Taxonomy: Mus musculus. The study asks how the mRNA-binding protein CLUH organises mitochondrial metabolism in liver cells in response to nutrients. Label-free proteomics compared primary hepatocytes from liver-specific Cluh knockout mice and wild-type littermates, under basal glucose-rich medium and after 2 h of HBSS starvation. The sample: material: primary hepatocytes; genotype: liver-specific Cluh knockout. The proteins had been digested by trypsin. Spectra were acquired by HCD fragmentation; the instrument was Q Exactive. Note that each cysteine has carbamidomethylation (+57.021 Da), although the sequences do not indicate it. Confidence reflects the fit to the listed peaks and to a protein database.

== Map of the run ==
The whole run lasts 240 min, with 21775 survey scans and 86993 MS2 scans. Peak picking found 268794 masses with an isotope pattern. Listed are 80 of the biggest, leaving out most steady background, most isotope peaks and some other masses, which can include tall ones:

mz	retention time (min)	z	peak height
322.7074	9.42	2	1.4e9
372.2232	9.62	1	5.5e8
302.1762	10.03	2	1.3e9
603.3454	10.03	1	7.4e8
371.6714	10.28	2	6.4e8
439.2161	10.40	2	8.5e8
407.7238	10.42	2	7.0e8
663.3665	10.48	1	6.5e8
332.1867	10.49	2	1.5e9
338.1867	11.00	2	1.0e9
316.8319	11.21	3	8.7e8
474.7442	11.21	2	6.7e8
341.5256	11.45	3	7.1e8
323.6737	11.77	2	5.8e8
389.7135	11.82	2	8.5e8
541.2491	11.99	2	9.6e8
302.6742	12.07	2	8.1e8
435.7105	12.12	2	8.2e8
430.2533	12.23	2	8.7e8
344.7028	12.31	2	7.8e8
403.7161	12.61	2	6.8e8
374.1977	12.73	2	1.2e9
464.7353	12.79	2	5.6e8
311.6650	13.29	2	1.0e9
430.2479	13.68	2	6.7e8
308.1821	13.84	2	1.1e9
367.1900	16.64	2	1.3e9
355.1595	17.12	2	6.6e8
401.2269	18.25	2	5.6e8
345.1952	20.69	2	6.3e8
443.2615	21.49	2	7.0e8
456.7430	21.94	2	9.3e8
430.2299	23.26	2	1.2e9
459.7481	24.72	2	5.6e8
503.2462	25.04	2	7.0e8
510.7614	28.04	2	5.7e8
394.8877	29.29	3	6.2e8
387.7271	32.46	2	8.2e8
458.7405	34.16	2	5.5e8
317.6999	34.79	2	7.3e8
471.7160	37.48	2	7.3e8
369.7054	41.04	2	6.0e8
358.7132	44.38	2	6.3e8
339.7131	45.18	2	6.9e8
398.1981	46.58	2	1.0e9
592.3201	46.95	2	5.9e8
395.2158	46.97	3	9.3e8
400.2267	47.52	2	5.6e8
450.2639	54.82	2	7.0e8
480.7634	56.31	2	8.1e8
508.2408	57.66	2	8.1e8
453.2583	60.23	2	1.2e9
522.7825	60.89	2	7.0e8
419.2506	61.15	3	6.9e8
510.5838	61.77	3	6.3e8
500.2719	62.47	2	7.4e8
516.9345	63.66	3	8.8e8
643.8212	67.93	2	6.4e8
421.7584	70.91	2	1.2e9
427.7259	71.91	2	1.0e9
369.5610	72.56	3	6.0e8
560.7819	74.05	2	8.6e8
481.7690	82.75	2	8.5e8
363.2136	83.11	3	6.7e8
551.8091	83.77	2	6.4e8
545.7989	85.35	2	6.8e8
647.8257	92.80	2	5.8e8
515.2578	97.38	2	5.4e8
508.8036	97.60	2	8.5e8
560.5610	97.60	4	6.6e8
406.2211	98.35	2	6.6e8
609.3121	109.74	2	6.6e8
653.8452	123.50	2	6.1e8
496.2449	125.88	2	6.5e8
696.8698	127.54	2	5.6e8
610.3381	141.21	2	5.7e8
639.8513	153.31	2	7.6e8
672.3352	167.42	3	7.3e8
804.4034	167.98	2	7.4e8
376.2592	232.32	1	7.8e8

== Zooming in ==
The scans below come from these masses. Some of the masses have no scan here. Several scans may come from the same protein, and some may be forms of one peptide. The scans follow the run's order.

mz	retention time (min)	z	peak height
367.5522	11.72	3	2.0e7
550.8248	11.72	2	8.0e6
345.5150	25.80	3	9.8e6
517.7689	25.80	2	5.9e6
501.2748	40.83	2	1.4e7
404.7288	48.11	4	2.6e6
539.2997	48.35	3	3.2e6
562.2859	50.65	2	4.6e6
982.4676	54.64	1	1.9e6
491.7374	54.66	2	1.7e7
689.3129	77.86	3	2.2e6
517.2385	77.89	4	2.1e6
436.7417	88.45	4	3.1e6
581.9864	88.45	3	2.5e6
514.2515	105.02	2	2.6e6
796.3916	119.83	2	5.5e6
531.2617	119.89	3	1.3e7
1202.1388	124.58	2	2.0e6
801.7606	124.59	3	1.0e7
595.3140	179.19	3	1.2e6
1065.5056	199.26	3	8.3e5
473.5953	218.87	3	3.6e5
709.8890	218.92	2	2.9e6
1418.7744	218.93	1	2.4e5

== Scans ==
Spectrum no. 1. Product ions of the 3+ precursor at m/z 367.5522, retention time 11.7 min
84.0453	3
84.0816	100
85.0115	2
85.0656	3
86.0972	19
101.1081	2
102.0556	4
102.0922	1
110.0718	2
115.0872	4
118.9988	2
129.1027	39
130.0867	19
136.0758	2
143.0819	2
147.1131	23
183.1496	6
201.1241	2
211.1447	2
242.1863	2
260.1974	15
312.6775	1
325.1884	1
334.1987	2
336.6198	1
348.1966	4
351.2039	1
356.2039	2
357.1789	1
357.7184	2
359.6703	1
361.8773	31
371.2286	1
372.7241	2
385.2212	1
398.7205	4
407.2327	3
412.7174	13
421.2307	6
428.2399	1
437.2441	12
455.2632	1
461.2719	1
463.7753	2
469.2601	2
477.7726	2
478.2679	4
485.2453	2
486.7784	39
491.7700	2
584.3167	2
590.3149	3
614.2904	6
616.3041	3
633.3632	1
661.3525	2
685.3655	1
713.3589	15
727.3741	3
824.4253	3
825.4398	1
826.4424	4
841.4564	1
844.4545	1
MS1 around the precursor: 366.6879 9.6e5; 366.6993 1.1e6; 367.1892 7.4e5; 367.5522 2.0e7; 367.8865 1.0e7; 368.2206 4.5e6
Labelled peaks: y(1) +K (147.1131), y(2) +L (260.1974), y(6)^2 (372.7241), y(7)^2 +E (437.2441), y(8)^2 +V (486.7784), b(7) (841.4564), b(7)^2 (421.2307), b(8)^2 +L (477.7726), y(1)-18 (129.1027), y(1)-17 (130.0867), y(2)-18 (242.1863), y(3)-18 (371.2286), y(7)-18^2 (428.2399), y(8)-17^2 (478.2679), b(2)-17 (211.1447), b(5)-17^2 (312.6775), b(6)-17^2 (348.1966), b(7)-17 (824.4253), b(7)-17^2 (412.7174), b(8)-17^2 (469.2601), a(1) (101.1081), parent-17^3 (361.8773), internal RQA (356.2039), internal VER (385.2212), internal ERQA (485.2453), imm. E-18 (84.0453), imm. K-17 (84.0816), imm. L/I (86.0972), imm. E (102.0556)
Peptide candidates:
1) KVERQAELK - confident, 99%

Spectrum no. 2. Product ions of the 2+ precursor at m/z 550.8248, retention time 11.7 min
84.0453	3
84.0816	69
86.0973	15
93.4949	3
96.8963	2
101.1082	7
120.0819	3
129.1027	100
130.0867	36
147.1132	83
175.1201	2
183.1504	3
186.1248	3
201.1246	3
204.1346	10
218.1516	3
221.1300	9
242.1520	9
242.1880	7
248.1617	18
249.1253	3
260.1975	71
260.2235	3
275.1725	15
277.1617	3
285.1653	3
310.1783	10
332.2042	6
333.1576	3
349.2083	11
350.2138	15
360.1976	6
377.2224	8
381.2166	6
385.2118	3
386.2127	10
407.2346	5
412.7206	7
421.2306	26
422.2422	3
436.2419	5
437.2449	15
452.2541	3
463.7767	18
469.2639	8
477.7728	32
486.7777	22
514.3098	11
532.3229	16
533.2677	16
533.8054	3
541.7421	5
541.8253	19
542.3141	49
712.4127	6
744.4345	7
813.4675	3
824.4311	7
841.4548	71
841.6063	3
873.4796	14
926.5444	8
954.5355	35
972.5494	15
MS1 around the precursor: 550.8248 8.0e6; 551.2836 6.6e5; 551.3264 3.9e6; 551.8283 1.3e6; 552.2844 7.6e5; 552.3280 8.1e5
The same neutral mass as scan 1, in a different charge state and at about the same time. The peaks in common include that scan's b(7), b(7)^2, b(8)^2, y(1), y(2), y(7)^2 and y(8)^2.
Labelled peaks: y(1) +K (147.1132), y(2) +L (260.1975), y(6) (744.4345), y(7) +E (873.4796), y(7)^2 (437.2449), y(8) +V (972.5494), y(8)^2 (486.7777), b(6) (712.4127), b(7) +E (841.4548), b(7)^2 (421.2306), b(8) +L (954.5355), b(8)^2 (477.7728), y(1)-18 (129.1027), y(1)-17 (130.0867), y(2)-18 (242.1880), b(7)-17 (824.4311), b(7)-17^2 (412.7206), b(8)-17^2 (469.2639), a(1) (101.1082), a(8) (926.5444), parent-18^2 (541.8253), parent-17^2 (542.3141), internal RQ (285.1653), imm. E-18 (84.0453), imm. K-17 (84.0816), imm. L/I (86.0973)
Peptide candidates:
1) KVERQAELK - confident, 99%

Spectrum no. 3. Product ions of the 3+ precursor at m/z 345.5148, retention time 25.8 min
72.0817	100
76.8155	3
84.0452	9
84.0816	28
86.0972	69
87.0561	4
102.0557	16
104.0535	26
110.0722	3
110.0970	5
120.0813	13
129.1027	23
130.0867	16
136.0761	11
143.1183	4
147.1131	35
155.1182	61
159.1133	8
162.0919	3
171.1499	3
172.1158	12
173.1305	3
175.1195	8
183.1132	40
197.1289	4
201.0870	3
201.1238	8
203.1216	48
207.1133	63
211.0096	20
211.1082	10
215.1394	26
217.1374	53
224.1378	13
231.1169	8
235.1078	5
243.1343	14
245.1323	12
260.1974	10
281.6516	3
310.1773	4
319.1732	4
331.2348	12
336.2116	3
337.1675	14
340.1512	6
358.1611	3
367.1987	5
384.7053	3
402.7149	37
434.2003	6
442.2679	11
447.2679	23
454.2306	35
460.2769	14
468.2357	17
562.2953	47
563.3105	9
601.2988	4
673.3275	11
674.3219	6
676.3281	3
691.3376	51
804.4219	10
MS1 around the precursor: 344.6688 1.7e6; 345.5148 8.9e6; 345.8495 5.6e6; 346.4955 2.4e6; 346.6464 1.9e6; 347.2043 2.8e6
Labelled peaks: y(1) +K (147.1131), y(4) +GRS (447.2679), y(4)^2 (224.1378), y(5) +D (562.2953), y(5)^2 (281.6516), y(6) +E (691.3376), y(7) +L (804.4219), y(7)^2 (402.7149), y(8)^2 +M (468.2357), b(2) +VM (231.1169), y(1)-18 (129.1027), y(1)-17 (130.0867), y(6)-18 (673.3275), y(6)-18^2 (337.1675), a(2) (203.1216), internal LE-28 (215.1394), internal ML-28 (217.1374), internal LE (243.1343), internal ML (245.1323), internal LED-18 (340.1512), internal LED (358.1611), imm. V (72.0817), imm. E-18 (84.0452), imm. K-17 (84.0816), imm. L/I (86.0972), imm. E (102.0557), imm. M (104.0535)
Peptide candidates:
1) VMLEDGRSK - confident, 99%

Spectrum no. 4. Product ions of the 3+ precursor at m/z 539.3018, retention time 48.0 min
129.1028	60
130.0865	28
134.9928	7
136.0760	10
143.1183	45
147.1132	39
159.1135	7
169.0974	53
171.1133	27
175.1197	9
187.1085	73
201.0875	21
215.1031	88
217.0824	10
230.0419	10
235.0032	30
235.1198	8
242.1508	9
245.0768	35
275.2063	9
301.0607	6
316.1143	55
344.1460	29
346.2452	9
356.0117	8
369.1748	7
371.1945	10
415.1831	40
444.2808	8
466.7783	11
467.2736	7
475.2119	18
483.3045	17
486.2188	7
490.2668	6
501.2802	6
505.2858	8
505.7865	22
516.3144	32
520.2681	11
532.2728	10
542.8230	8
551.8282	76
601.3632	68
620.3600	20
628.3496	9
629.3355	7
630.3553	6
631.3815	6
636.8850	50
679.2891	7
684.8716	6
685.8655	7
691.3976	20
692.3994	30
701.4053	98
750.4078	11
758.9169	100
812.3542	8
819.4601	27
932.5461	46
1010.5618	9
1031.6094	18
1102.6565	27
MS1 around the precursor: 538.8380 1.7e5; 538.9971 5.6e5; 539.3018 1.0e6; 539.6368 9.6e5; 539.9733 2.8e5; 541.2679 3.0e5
Labelled peaks: y(1) +K (147.1132), y(2) +K (275.2063), y(3) +A (346.2452), y(4) +H (483.3045), y(5) +H (620.3600), y(6) +A (691.3976), y(7) +Q (819.4601), y(8) +L (932.5461), y(8)^2 (466.7783), y(9) +V (1031.6094), y(9)^2 (516.3144), y(10) +A (1102.6565), y(10)^2 (551.8282), y(11)^2 +V (601.3632), y(12)^2 +A (636.8850), y(13)^2 +E (701.4053), y(14)^2 +D (758.9169), b(2) +VD (215.1031), b(3) +E (344.1460), b(4) +A (415.1831), y(1)-18 (129.1028), y(1)-17 (130.0865), y(13)-18^2 (692.3994), y(14)-17^2 (750.4078), a(2) (187.1085), internal AV-28 (143.1183), internal AV (171.1133), internal EA (201.0875), internal DE-28 (217.0824), internal LQ (242.1508), internal DE (245.0768), internal DEA (316.1143), internal EAVA (371.1945)
Peptide candidates:
1) VDEAVAVLQAHHAKK - confident, 99%

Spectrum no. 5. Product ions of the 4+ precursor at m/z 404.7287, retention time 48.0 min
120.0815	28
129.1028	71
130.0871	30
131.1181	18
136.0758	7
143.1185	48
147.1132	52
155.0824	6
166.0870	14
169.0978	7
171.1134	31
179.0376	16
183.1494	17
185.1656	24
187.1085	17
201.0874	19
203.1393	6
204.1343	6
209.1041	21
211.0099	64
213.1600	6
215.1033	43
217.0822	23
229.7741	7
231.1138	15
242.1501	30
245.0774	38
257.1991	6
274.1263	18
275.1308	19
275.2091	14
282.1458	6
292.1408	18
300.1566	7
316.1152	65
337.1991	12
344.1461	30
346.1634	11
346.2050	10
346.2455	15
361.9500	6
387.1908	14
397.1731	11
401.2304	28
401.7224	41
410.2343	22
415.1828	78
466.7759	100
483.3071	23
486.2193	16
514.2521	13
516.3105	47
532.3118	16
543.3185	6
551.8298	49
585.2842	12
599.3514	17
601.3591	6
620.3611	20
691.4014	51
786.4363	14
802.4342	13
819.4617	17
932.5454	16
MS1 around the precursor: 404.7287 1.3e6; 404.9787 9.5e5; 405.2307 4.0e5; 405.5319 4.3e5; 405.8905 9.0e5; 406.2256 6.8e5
Same neutral mass as scan 4, in a different charge state and at about the same time. Recurring here: scan 4's y(5), y(6), y(7), y(8), y(8)^2, y(9)^2, y(10)^2 and y(11)^2.
Labelled peaks: y(1) +K (147.1132), y(2) +K (275.2091), y(3) +A (346.2455), y(4) +H (483.3071), y(5) +H (620.3611), y(6) +A (691.4014), y(6)^2 (346.2050), y(7) +Q (819.4617), y(7)^2 (410.2343), y(8) +L (932.5454), y(8)^2 (466.7759), y(9)^2 +V (516.3105), y(10)^2 +A (551.8298), y(11)^2 +V (601.3591), b(2) +VD (215.1033), b(3) +E (344.1461), b(4) +A (415.1828), b(5) +V (514.2521), b(6) +A (585.2842), y(1)-18 (129.1028), y(1)-17 (130.0871), y(2)-18 (257.1991), y(7)-17 (802.4342), y(7)-17^2 (401.7224), y(10)-17^2 (543.3185), b(4)-18 (397.1731), a(2) (187.1085), a(4) (387.1908), internal AV-28 (143.1185), internal AV (171.1134), internal VL-28 (185.1656), internal EA (201.0874), internal AH (209.1041), internal VL (213.1600), internal DE-28 (217.0822), internal LQ (242.1501), internal DE (245.0774), internal EAV-18 (282.1458), internal EAV (300.1566), internal DEA (316.1152), internal HAK (337.1991), internal AHH (346.1634)
Peptide candidates:
1) VDEAVAVLQAHHAKK - confident, 99%

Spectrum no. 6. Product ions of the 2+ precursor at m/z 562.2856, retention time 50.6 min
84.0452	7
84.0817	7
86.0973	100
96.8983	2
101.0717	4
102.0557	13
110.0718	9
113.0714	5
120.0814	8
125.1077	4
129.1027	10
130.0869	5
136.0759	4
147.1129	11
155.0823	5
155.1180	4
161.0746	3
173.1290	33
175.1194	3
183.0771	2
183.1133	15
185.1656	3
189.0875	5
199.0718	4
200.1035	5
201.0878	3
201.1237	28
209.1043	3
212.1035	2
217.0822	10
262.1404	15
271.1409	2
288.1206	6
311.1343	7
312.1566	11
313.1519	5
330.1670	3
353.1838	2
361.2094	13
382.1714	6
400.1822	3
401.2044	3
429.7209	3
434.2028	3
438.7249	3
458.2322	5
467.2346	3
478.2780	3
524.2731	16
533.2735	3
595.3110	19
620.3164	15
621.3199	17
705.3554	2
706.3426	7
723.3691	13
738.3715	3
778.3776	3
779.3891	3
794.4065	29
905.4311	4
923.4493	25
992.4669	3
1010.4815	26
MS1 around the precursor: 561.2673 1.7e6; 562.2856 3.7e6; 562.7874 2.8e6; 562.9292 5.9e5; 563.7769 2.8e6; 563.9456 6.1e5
Labelled peaks: y(1) +K (147.1129), y(2) +D (262.1404), y(3) +V (361.2094), y(4) +Y (524.2731), y(5) +A (595.3110), y(6) +Q (723.3691), y(7) +A (794.4065), y(8) +E (923.4493), y(9) +S (1010.4815), b(2) +LS (201.1237), b(3) +E (330.1670), b(4) +A (401.2044), y(1)-18 (129.1027), y(1)-17 (130.0869), y(6)-18 (705.3554), y(6)-17 (706.3426), y(6)-18^2 (353.1838), y(8)-18 (905.4311), y(9)-18 (992.4669), b(2)-18 (183.1133), b(3)-18 (312.1566), a(2) (173.1290), internal EA-18 (183.0771), internal SE-28 (189.0875), internal SE-18 (199.0718), internal AQ (200.1035), internal EA (201.0878), internal SE (217.0822), internal AQA (271.1409), internal SEA (288.1206), internal EAQA (400.1822), internal AQAY (434.2028), imm. E-18 (84.0452), imm. K-17 (84.0817), imm. L/I (86.0973), imm. Q (101.0717), imm. E (102.0557), imm. Y (136.0759)
Peptide candidates:
1) LSEAQAYVDK - confident, 99%

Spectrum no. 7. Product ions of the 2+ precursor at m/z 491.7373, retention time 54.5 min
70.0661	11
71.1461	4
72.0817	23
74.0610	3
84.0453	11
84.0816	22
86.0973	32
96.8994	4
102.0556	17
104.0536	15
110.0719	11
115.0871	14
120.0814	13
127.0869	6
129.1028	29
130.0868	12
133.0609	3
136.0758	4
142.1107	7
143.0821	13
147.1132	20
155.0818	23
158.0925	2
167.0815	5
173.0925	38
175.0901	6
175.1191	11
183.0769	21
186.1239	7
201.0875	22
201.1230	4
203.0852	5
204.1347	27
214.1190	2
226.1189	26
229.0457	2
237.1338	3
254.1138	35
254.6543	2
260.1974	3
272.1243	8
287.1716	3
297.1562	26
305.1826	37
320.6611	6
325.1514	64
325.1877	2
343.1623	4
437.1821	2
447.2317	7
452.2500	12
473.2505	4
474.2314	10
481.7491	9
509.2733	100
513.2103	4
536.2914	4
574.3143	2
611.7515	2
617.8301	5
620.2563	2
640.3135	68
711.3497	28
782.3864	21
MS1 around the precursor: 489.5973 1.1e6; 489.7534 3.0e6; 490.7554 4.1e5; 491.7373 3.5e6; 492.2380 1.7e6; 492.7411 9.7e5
Labelled peaks: y(1) +K (147.1132), y(2) +G (204.1347), y(3) +T (305.1826), y(4) +F (452.2500), y(5) +G (509.2733), y(6) +M (640.3135), y(6)^2 (320.6611), y(7) +A (711.3497), y(8) +A (782.3864), b(2) +EA (201.0875), b(3) +A (272.1243), b(4) +A (343.1623), y(1)-18 (129.1028), y(1)-17 (130.0868), y(2)-18 (186.1239), y(3)-18 (287.1716), b(2)-18 (183.0769), b(3)-18 (254.1138), b(4)-18 (325.1514), b(6)-18 (513.2103), a(1) (102.0556), a(2) (173.0925), internal AA-28 (115.0871), internal AA (143.0821), internal AM-28 (175.0901), internal AM (203.0852), internal AAA (214.1190), imm. T (74.0610), imm. E-18 (84.0453), imm. K-17 (84.0816), imm. M (104.0536), imm. F (120.0814)
Peptide candidates:
1) EAAAMGFTGK - confident, 99%

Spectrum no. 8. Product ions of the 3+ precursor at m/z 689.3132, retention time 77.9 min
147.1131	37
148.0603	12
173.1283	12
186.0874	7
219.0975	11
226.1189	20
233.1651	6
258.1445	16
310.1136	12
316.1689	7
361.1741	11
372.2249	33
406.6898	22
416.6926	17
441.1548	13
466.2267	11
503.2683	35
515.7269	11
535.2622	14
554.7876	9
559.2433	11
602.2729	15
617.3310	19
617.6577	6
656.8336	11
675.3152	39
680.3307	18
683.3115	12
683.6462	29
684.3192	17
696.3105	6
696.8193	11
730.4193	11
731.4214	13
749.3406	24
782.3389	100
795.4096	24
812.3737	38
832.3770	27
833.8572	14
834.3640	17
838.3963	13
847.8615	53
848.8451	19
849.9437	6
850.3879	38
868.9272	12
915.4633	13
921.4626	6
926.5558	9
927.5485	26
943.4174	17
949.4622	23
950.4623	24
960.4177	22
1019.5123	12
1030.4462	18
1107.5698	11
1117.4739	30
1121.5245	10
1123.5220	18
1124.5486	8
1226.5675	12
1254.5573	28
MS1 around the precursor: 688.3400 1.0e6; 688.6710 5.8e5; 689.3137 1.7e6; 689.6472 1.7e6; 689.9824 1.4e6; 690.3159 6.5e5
Labelled peaks: y(1) +K (147.1131), y(3) +PQ (372.2249), y(4) +M (503.2683), y(6) +GD (675.3152), y(7) +H (812.3737), y(7)^2 (406.6898), y(8) +M (943.4174), y(9) +S (1030.4462), y(9)^2 (515.7269), y(10) +S (1117.4739), y(10)^2 (559.2433), b(5) (602.2729), b(6) +F (749.3406), b(7) +T (850.3879), b(8) +V (949.4622), b(10) +SS (1123.5220), b(11) +M (1254.5573), b(12)^2 +H (696.3105), b(14)^2 +GD (782.3389), b(15)^2 +M (847.8615), b(17)^2 +PQ (960.4177), y(2)-17 (258.1445), b(7)-18 (832.3770), b(7)-18^2 (416.6926), b(8)-18^2 (466.2267), a(8) (921.4626), a(11) (1226.5675), parent-18^3 (683.3115), internal AN (186.0874), internal PQ (226.1189), internal HGD (310.1136), internal MHGD (441.1548), parent-18^3+i (683.6462), b(8)+i (950.4623)
Peptide candidates:
1) MREANFTVSSMHGDMPQK - confident, 99%

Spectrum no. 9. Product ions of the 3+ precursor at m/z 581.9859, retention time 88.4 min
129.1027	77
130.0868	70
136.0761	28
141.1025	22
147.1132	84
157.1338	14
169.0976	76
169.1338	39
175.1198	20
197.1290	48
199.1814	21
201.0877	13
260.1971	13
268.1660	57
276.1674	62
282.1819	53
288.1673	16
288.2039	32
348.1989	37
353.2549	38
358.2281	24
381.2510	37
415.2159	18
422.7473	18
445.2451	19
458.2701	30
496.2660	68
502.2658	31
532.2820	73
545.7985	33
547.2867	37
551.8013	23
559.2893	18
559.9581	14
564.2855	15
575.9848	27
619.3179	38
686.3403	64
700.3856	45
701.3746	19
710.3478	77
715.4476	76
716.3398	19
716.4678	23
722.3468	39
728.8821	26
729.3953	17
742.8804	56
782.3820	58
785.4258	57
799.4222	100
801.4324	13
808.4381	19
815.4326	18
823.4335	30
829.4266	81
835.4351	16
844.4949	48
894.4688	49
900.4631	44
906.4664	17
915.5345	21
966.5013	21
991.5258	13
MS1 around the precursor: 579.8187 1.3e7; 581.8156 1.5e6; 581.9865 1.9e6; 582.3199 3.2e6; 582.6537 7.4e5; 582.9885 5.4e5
Labelled peaks: y(1) +K (147.1132), y(2) +I (260.1971), y(6) (715.4476), y(6)^2 (358.2281), y(7) +E (844.4949), y(7)^2 (422.7473), y(8) +A (915.5345), y(8)^2 (458.2701), b(6) (700.3856), b(7) +E (829.4266), b(7)^2 (415.2159), b(8) +A (900.4631), b(12)^2 (686.3403), b(13)^2 +L (742.8804), b(14)^2 +I (799.4222), y(1)-18 (129.1027), y(1)-17 (130.0868), a(2) (199.1814), a(7) (801.4324), parent-18^3 (575.9848)
Peptide candidates:
1) LLRMGEEAEGERLIK - confident, 99%

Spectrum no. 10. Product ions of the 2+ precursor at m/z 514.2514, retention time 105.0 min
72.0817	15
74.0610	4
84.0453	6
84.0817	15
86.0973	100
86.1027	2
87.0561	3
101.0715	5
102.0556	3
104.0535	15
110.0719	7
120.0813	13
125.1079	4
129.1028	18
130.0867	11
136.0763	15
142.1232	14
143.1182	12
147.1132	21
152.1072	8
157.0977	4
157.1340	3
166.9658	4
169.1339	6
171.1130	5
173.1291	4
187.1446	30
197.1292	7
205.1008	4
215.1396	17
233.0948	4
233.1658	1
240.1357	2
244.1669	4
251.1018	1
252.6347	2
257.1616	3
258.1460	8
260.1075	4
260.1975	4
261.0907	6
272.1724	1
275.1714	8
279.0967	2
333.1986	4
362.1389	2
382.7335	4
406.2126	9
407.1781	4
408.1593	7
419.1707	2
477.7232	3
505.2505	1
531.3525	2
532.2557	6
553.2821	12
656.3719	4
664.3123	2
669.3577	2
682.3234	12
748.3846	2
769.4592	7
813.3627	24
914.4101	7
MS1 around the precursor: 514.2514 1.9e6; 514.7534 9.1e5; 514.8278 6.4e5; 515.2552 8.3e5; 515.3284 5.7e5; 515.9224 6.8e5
Labelled peaks: y(1) +K (147.1132), y(2) +Q (275.1714), y(3) +M (406.2126), y(4) +F (553.2821), y(5) +E (682.3234), y(6) +M (813.3627), y(7) +T (914.4101), b(2) +LT (215.1396), y(1)-18 (129.1028), y(1)-17 (130.0867), y(2)-18 (257.1616), y(2)-17 (258.1460), y(5)-18 (664.3123), b(2)-18 (197.1292), a(2) (187.1446), parent-18^2 (505.2505), internal TM-28 (205.1008), internal TM (233.0948), internal MQ (260.1075), internal ME (261.0907), internal TME (362.1389), internal FMQ (407.1781), internal MEF (408.1593), imm. T (74.0610), imm. E-18 (84.0453), imm. K-17 (84.0817), imm. L/I (86.0973), imm. Q (101.0715), imm. E (102.0556), imm. M (104.0535), imm. F (120.0813)
Peptide candidates:
1) LTMEFMQK - confident, 99%

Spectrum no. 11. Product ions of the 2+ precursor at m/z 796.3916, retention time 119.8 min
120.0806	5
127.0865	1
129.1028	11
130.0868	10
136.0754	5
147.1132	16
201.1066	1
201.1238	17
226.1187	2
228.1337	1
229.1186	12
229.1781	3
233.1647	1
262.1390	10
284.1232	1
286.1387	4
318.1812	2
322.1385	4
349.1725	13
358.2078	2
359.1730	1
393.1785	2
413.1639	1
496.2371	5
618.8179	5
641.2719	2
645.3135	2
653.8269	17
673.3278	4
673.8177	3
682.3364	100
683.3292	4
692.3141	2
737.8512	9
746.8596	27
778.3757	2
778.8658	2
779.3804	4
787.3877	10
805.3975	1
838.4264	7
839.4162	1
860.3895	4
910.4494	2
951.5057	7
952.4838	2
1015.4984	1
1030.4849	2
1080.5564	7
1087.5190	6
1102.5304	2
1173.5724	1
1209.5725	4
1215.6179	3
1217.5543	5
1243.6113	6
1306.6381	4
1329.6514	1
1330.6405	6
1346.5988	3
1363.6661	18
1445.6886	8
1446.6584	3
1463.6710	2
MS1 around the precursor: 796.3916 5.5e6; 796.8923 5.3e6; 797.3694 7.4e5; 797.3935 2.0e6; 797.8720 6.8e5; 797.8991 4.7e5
Labelled peaks: y(1) +K (147.1132), y(2) +D (262.1390), y(3) +S (349.1725), y(4) +F (496.2371), y(6) +RW (838.4264), y(7) +I (951.5057), y(8) +E (1080.5564), y(9) +E (1209.5725), y(10) +P (1306.6381), y(10)^2 (653.8269), y(11) +G (1363.6661), y(11)^2 (682.3364), y(12)^2 +E (746.8596), b(2) +VE (229.1186), b(3) +G (286.1387), b(6) +PEE (641.2719), b(8) +IR (910.4494), b(10) +WF (1243.6113), b(11) +S (1330.6405), b(12) +D (1445.6886), y(1)-18 (129.1028), y(1)-17 (130.0868), y(10)-17^2 (645.3135), y(11)-18^2 (673.3278), y(11)-17^2 (673.8177), y(12)-18^2 (737.8512), a(2) (201.1238), a(10) (1215.6179), parent-18^2 (787.3877), internal EGP (284.1232), internal EGPE (413.1639), imm. F (120.0806)
Peptide candidates:
1) VEGPEEIRWFSDK - confident, 99%

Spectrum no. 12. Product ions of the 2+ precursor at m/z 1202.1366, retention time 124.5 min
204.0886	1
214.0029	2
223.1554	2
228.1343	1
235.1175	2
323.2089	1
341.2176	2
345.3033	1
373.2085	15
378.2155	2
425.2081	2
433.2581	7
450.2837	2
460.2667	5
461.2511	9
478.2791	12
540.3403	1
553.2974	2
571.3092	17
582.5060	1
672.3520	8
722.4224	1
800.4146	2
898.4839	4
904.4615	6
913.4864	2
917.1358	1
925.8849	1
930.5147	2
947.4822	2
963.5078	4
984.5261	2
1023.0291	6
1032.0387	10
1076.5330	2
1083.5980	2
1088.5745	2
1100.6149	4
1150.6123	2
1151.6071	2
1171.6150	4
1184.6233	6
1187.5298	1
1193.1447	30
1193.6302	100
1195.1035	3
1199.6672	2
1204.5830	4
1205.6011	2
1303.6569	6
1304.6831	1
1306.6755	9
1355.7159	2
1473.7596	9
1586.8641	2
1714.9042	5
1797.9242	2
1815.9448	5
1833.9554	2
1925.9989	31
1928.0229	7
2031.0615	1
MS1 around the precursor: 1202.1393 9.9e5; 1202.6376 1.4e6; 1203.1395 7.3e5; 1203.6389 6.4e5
Labelled peaks: y(3) +PEK (373.2085), y(5) +PT (571.3092), y(6) +T (672.3520), y(8) +QF (947.4822), y(9) +E (1076.5330), y(10) +Q (1204.5830), y(11) +V (1303.6569), y(13) +AV (1473.7596), y(14) +I (1586.8641), y(15) +Q (1714.9042), y(17) +PN (1925.9989), y(17)^2 (963.5078), y(18)^2 +H (1032.0387), y(19)^2 +I (1088.5745), b(2) +QV (228.1343), b(3) +I (341.2176), b(4) +H (478.2791), b(8) (930.5147), b(10) +AV (1100.6149), b(18) (2031.0615), y(5)-18 (553.2974), y(18)-18^2 (1023.0291), b(3)-18 (323.2089), b(4)-18 (460.2667), b(4)-17 (461.2511), b(7)-17 (800.4146), b(8)-17 (913.4864), b(9)-17 (984.5261), b(10)-17 (1083.5980), b(16)-17 (1815.9448), a(4) (450.2837), parent-18^2 (1193.1447), parent-17^2 (1193.6302), internal HP (235.1175)
Peptide candidates:
1) QVIHPNQIAVVQEQFTPTPEK - confident, 99%

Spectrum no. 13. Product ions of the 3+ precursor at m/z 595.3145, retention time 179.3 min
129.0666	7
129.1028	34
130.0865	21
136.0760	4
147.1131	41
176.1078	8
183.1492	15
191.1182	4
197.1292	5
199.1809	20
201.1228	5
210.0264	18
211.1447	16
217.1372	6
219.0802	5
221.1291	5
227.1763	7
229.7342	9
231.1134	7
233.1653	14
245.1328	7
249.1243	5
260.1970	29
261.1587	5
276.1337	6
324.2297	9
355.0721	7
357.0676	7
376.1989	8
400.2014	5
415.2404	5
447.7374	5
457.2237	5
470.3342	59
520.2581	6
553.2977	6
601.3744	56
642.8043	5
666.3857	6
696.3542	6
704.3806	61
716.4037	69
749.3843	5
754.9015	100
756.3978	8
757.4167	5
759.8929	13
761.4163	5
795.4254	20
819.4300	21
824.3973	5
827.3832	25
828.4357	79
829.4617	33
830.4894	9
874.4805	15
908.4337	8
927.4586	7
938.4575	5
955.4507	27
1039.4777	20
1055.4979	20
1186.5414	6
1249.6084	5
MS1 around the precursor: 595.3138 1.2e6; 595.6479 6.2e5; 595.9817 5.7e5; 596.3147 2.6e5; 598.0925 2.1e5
Labelled peaks: y(1) +K (147.1131), y(2) +L (260.1970), y(4) +PL (470.3342), y(5) +M (601.3744), y(6) +D (716.4037), y(7)^2 +I (415.2404), y(12)^2 (704.3806), y(13)^2 +T (754.9015), y(14)^2 +F (828.4357), b(2) +GA (129.0666), b(3) +F (276.1337), b(8) (824.3973), b(9) +M (955.4507), y(1)-18 (129.1028), y(1)-17 (130.0865), y(14)-18^2 (819.4300), internal PL-28 (183.1492), internal LL-28 (199.1809), internal PL (211.1447), internal MI-28 (217.1372), internal SM (219.0802), internal FT-28 (221.1291), internal LL (227.1763), internal FT-18 (231.1134), internal MI (245.1328), internal FT (249.1243), internal PLL (324.2297)
Peptide candidates:
1) GAFTFRGSMIDMPLLK - confident, 99%

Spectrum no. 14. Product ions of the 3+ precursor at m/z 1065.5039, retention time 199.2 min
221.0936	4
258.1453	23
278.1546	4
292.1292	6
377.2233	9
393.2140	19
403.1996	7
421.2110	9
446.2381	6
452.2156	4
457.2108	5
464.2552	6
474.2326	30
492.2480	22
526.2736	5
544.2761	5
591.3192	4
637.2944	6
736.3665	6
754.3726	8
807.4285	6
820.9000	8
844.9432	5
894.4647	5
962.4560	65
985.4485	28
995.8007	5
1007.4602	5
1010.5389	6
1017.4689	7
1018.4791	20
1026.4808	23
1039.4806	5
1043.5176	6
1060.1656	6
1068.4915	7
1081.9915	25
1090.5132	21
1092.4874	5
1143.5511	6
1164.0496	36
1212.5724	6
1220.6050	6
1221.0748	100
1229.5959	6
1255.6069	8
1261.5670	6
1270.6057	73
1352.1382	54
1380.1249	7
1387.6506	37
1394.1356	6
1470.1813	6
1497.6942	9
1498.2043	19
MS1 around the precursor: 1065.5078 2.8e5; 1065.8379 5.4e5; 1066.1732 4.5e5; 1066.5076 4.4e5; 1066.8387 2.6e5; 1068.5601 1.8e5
Labelled peaks: y(2) +MK (278.1546), y(3) +V (377.2233), y(8) (985.4485), y(14)^2 (820.9000), y(17)^2 +PAD (962.4560), y(18)^2 +Q (1026.4808), y(19)^2 +Q (1090.5132), y(20)^2 +F (1164.0496), y(21)^2 +N (1221.0748), y(22)^2 +V (1270.6057), y(24)^2 +AY (1387.6506), y(26)^2 +GY (1497.6942), b(3) +SLG (258.1453), b(4) +Y (421.2110), b(5) +A (492.2480), b(7) +YV (754.3726), b(10) +NFQ (1143.5511), b(24)^2 (1352.1382), y(18)-18^2 (1017.4689), y(19)-17^2 (1081.9915), b(4)-18 (403.1996), b(5)-18 (474.2326), b(6)-18 (637.2944), b(7)-18 (736.3665), b(22)-18^2 (1212.5724), a(4) (393.2140), a(5) (464.2552), internal GY (221.0936), internal GYA (292.1292), y(26)^2+i (1498.2043)
Peptide candidates:
1) SLGYAYVNFQQPADAERALDTMNFDVMK - confident, 99%

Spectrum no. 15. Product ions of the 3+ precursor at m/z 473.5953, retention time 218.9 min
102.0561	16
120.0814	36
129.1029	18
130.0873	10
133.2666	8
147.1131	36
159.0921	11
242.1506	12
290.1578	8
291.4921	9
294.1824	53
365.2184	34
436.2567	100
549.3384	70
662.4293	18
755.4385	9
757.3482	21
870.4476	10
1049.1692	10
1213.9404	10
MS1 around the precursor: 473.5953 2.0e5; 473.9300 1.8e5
Labelled peaks: y(1) +K (147.1131), y(2) +F (294.1824), y(3) +A (365.2184), y(4) +A (436.2567), y(5) +I (549.3384), y(6) +L (662.4293), b(2) +IQ (242.1506), b(6) (757.3482), b(7) +L (870.4476), y(1)-18 (129.1029), y(1)-17 (130.0873), imm. E (102.0561), imm. F (120.0814), imm. W (159.0921)
Peptide candidates:
1) IQWAEELIAAFK - confident, 99%

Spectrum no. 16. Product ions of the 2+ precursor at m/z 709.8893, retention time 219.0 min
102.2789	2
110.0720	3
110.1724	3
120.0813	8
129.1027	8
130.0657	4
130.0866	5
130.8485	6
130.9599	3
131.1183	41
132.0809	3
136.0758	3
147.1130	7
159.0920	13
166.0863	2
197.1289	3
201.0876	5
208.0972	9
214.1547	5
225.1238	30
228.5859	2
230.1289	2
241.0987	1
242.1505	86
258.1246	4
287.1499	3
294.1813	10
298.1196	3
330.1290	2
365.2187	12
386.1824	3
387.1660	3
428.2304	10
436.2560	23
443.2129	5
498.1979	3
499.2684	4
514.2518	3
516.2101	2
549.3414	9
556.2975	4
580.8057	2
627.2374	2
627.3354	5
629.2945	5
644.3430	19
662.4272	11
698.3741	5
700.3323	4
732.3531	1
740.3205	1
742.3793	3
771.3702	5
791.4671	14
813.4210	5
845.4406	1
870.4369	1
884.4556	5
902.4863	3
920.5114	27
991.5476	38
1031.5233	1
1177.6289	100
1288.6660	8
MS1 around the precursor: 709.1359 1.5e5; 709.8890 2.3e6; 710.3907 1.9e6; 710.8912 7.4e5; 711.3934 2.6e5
The same neutral mass as scan 15, at another charge and at about the same time. Recurring here: that scan's b(2), b(7), y(1), y(2), y(3), y(4), y(5) and y(6).
Labelled peaks: y(1) +K (147.1130), y(2) +F (294.1813), y(3) +A (365.2187), y(4) +A (436.2560), y(5) +I (549.3414), y(6) +L (662.4272), y(7) +E (791.4671), y(8) +E (920.5114), y(9) +A (991.5476), y(10) +W (1177.6289), b(2) +IQ (242.1505), b(3) +W (428.2304), b(4) +A (499.2684), b(7) +EEL (870.4369), y(1)-18 (129.1027), y(1)-17 (130.0866), y(10)-17^2 (580.8057), y(11)-17 (1288.6660), y(11)-18^2 (644.3430), b(2)-17 (225.1238), b(6)-17 (740.3205), a(2) (214.1547), internal AE (201.0876), internal WA-28 (230.1289), internal WA (258.1246), internal AEE (330.1290), internal QWA (386.1824), internal WAE (387.1660), internal AEEL (443.2129), internal WAEE (516.2101), imm. F (120.0813), imm. W (159.0920)
Peptide candidates:
1) IQWAEELIAAFK - confident, 99%

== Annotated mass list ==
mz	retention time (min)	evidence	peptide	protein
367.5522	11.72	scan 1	KVERQAELK	Pabpc4
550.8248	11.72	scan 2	KVERQAELK	Pabpc4
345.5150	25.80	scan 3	VMLEDGRSK	Pabpc4
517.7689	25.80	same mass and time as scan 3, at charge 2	VMLEDGRSK	Pabpc4
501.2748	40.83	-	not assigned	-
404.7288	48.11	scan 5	VDEAVAVLQAHHAKK	Pabpc4
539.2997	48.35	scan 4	VDEAVAVLQAHHAKK	Pabpc4
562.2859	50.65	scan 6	LSEAQAYVDK	Ifit3
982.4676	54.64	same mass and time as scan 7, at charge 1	EAAAMGFTGK	Clybl
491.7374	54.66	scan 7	EAAAMGFTGK	Clybl
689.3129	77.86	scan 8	MREANFTVSSMHGDMPQK	Eif4a3
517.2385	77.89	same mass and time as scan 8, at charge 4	MREANFTVSSMHGDMPQK	Eif4a3
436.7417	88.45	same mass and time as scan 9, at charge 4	LLRMGEEAEGERLIK	Ifit3
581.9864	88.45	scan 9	LLRMGEEAEGERLIK	Ifit3
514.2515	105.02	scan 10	LTMEFMQK	Ifit3
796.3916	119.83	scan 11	VEGPEEIRWFSDK	Clybl
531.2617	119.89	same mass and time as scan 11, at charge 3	VEGPEEIRWFSDK	Clybl
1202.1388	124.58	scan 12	QVIHPNQIAVVQEQFTPTPEK	Clybl
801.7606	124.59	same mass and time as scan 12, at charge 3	QVIHPNQIAVVQEQFTPTPEK	Clybl
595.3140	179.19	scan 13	GAFTFRGSMIDMPLLK	Clybl
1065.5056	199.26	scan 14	SLGYAYVNFQQPADAERALDTMNFDVMK	Pabpc4
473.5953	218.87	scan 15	IQWAEELIAAFK	Clybl
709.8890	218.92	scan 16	IQWAEELIAAFK	Clybl
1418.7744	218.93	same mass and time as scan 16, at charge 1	IQWAEELIAAFK	Clybl

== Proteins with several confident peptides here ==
- Scans 1, 2, 3, 4, 5 and 14: 4 peptides of Polyadenylate-binding protein (Pabpc4, Q6PHQ9). These scans cover residues 51-78, 269-277, 325-333 and 632-646 of its 660 residues.
- Scans 6, 9 and 10: 3 peptides of Interferon-induced protein with tetratricopeptide repeats 3 (Ifit3, Q64345). These scans cover residues 110-119, 217-231 and 313-320 of its 403 residues.
- Scans 7, 11, 12, 13, 15 and 16: 5 peptides of Citramalyl-CoA lyase, mitochondrial (Clybl, Q8R4N0). These scans cover residues 136-148, 258-300 and 308-323 of its 338 residues.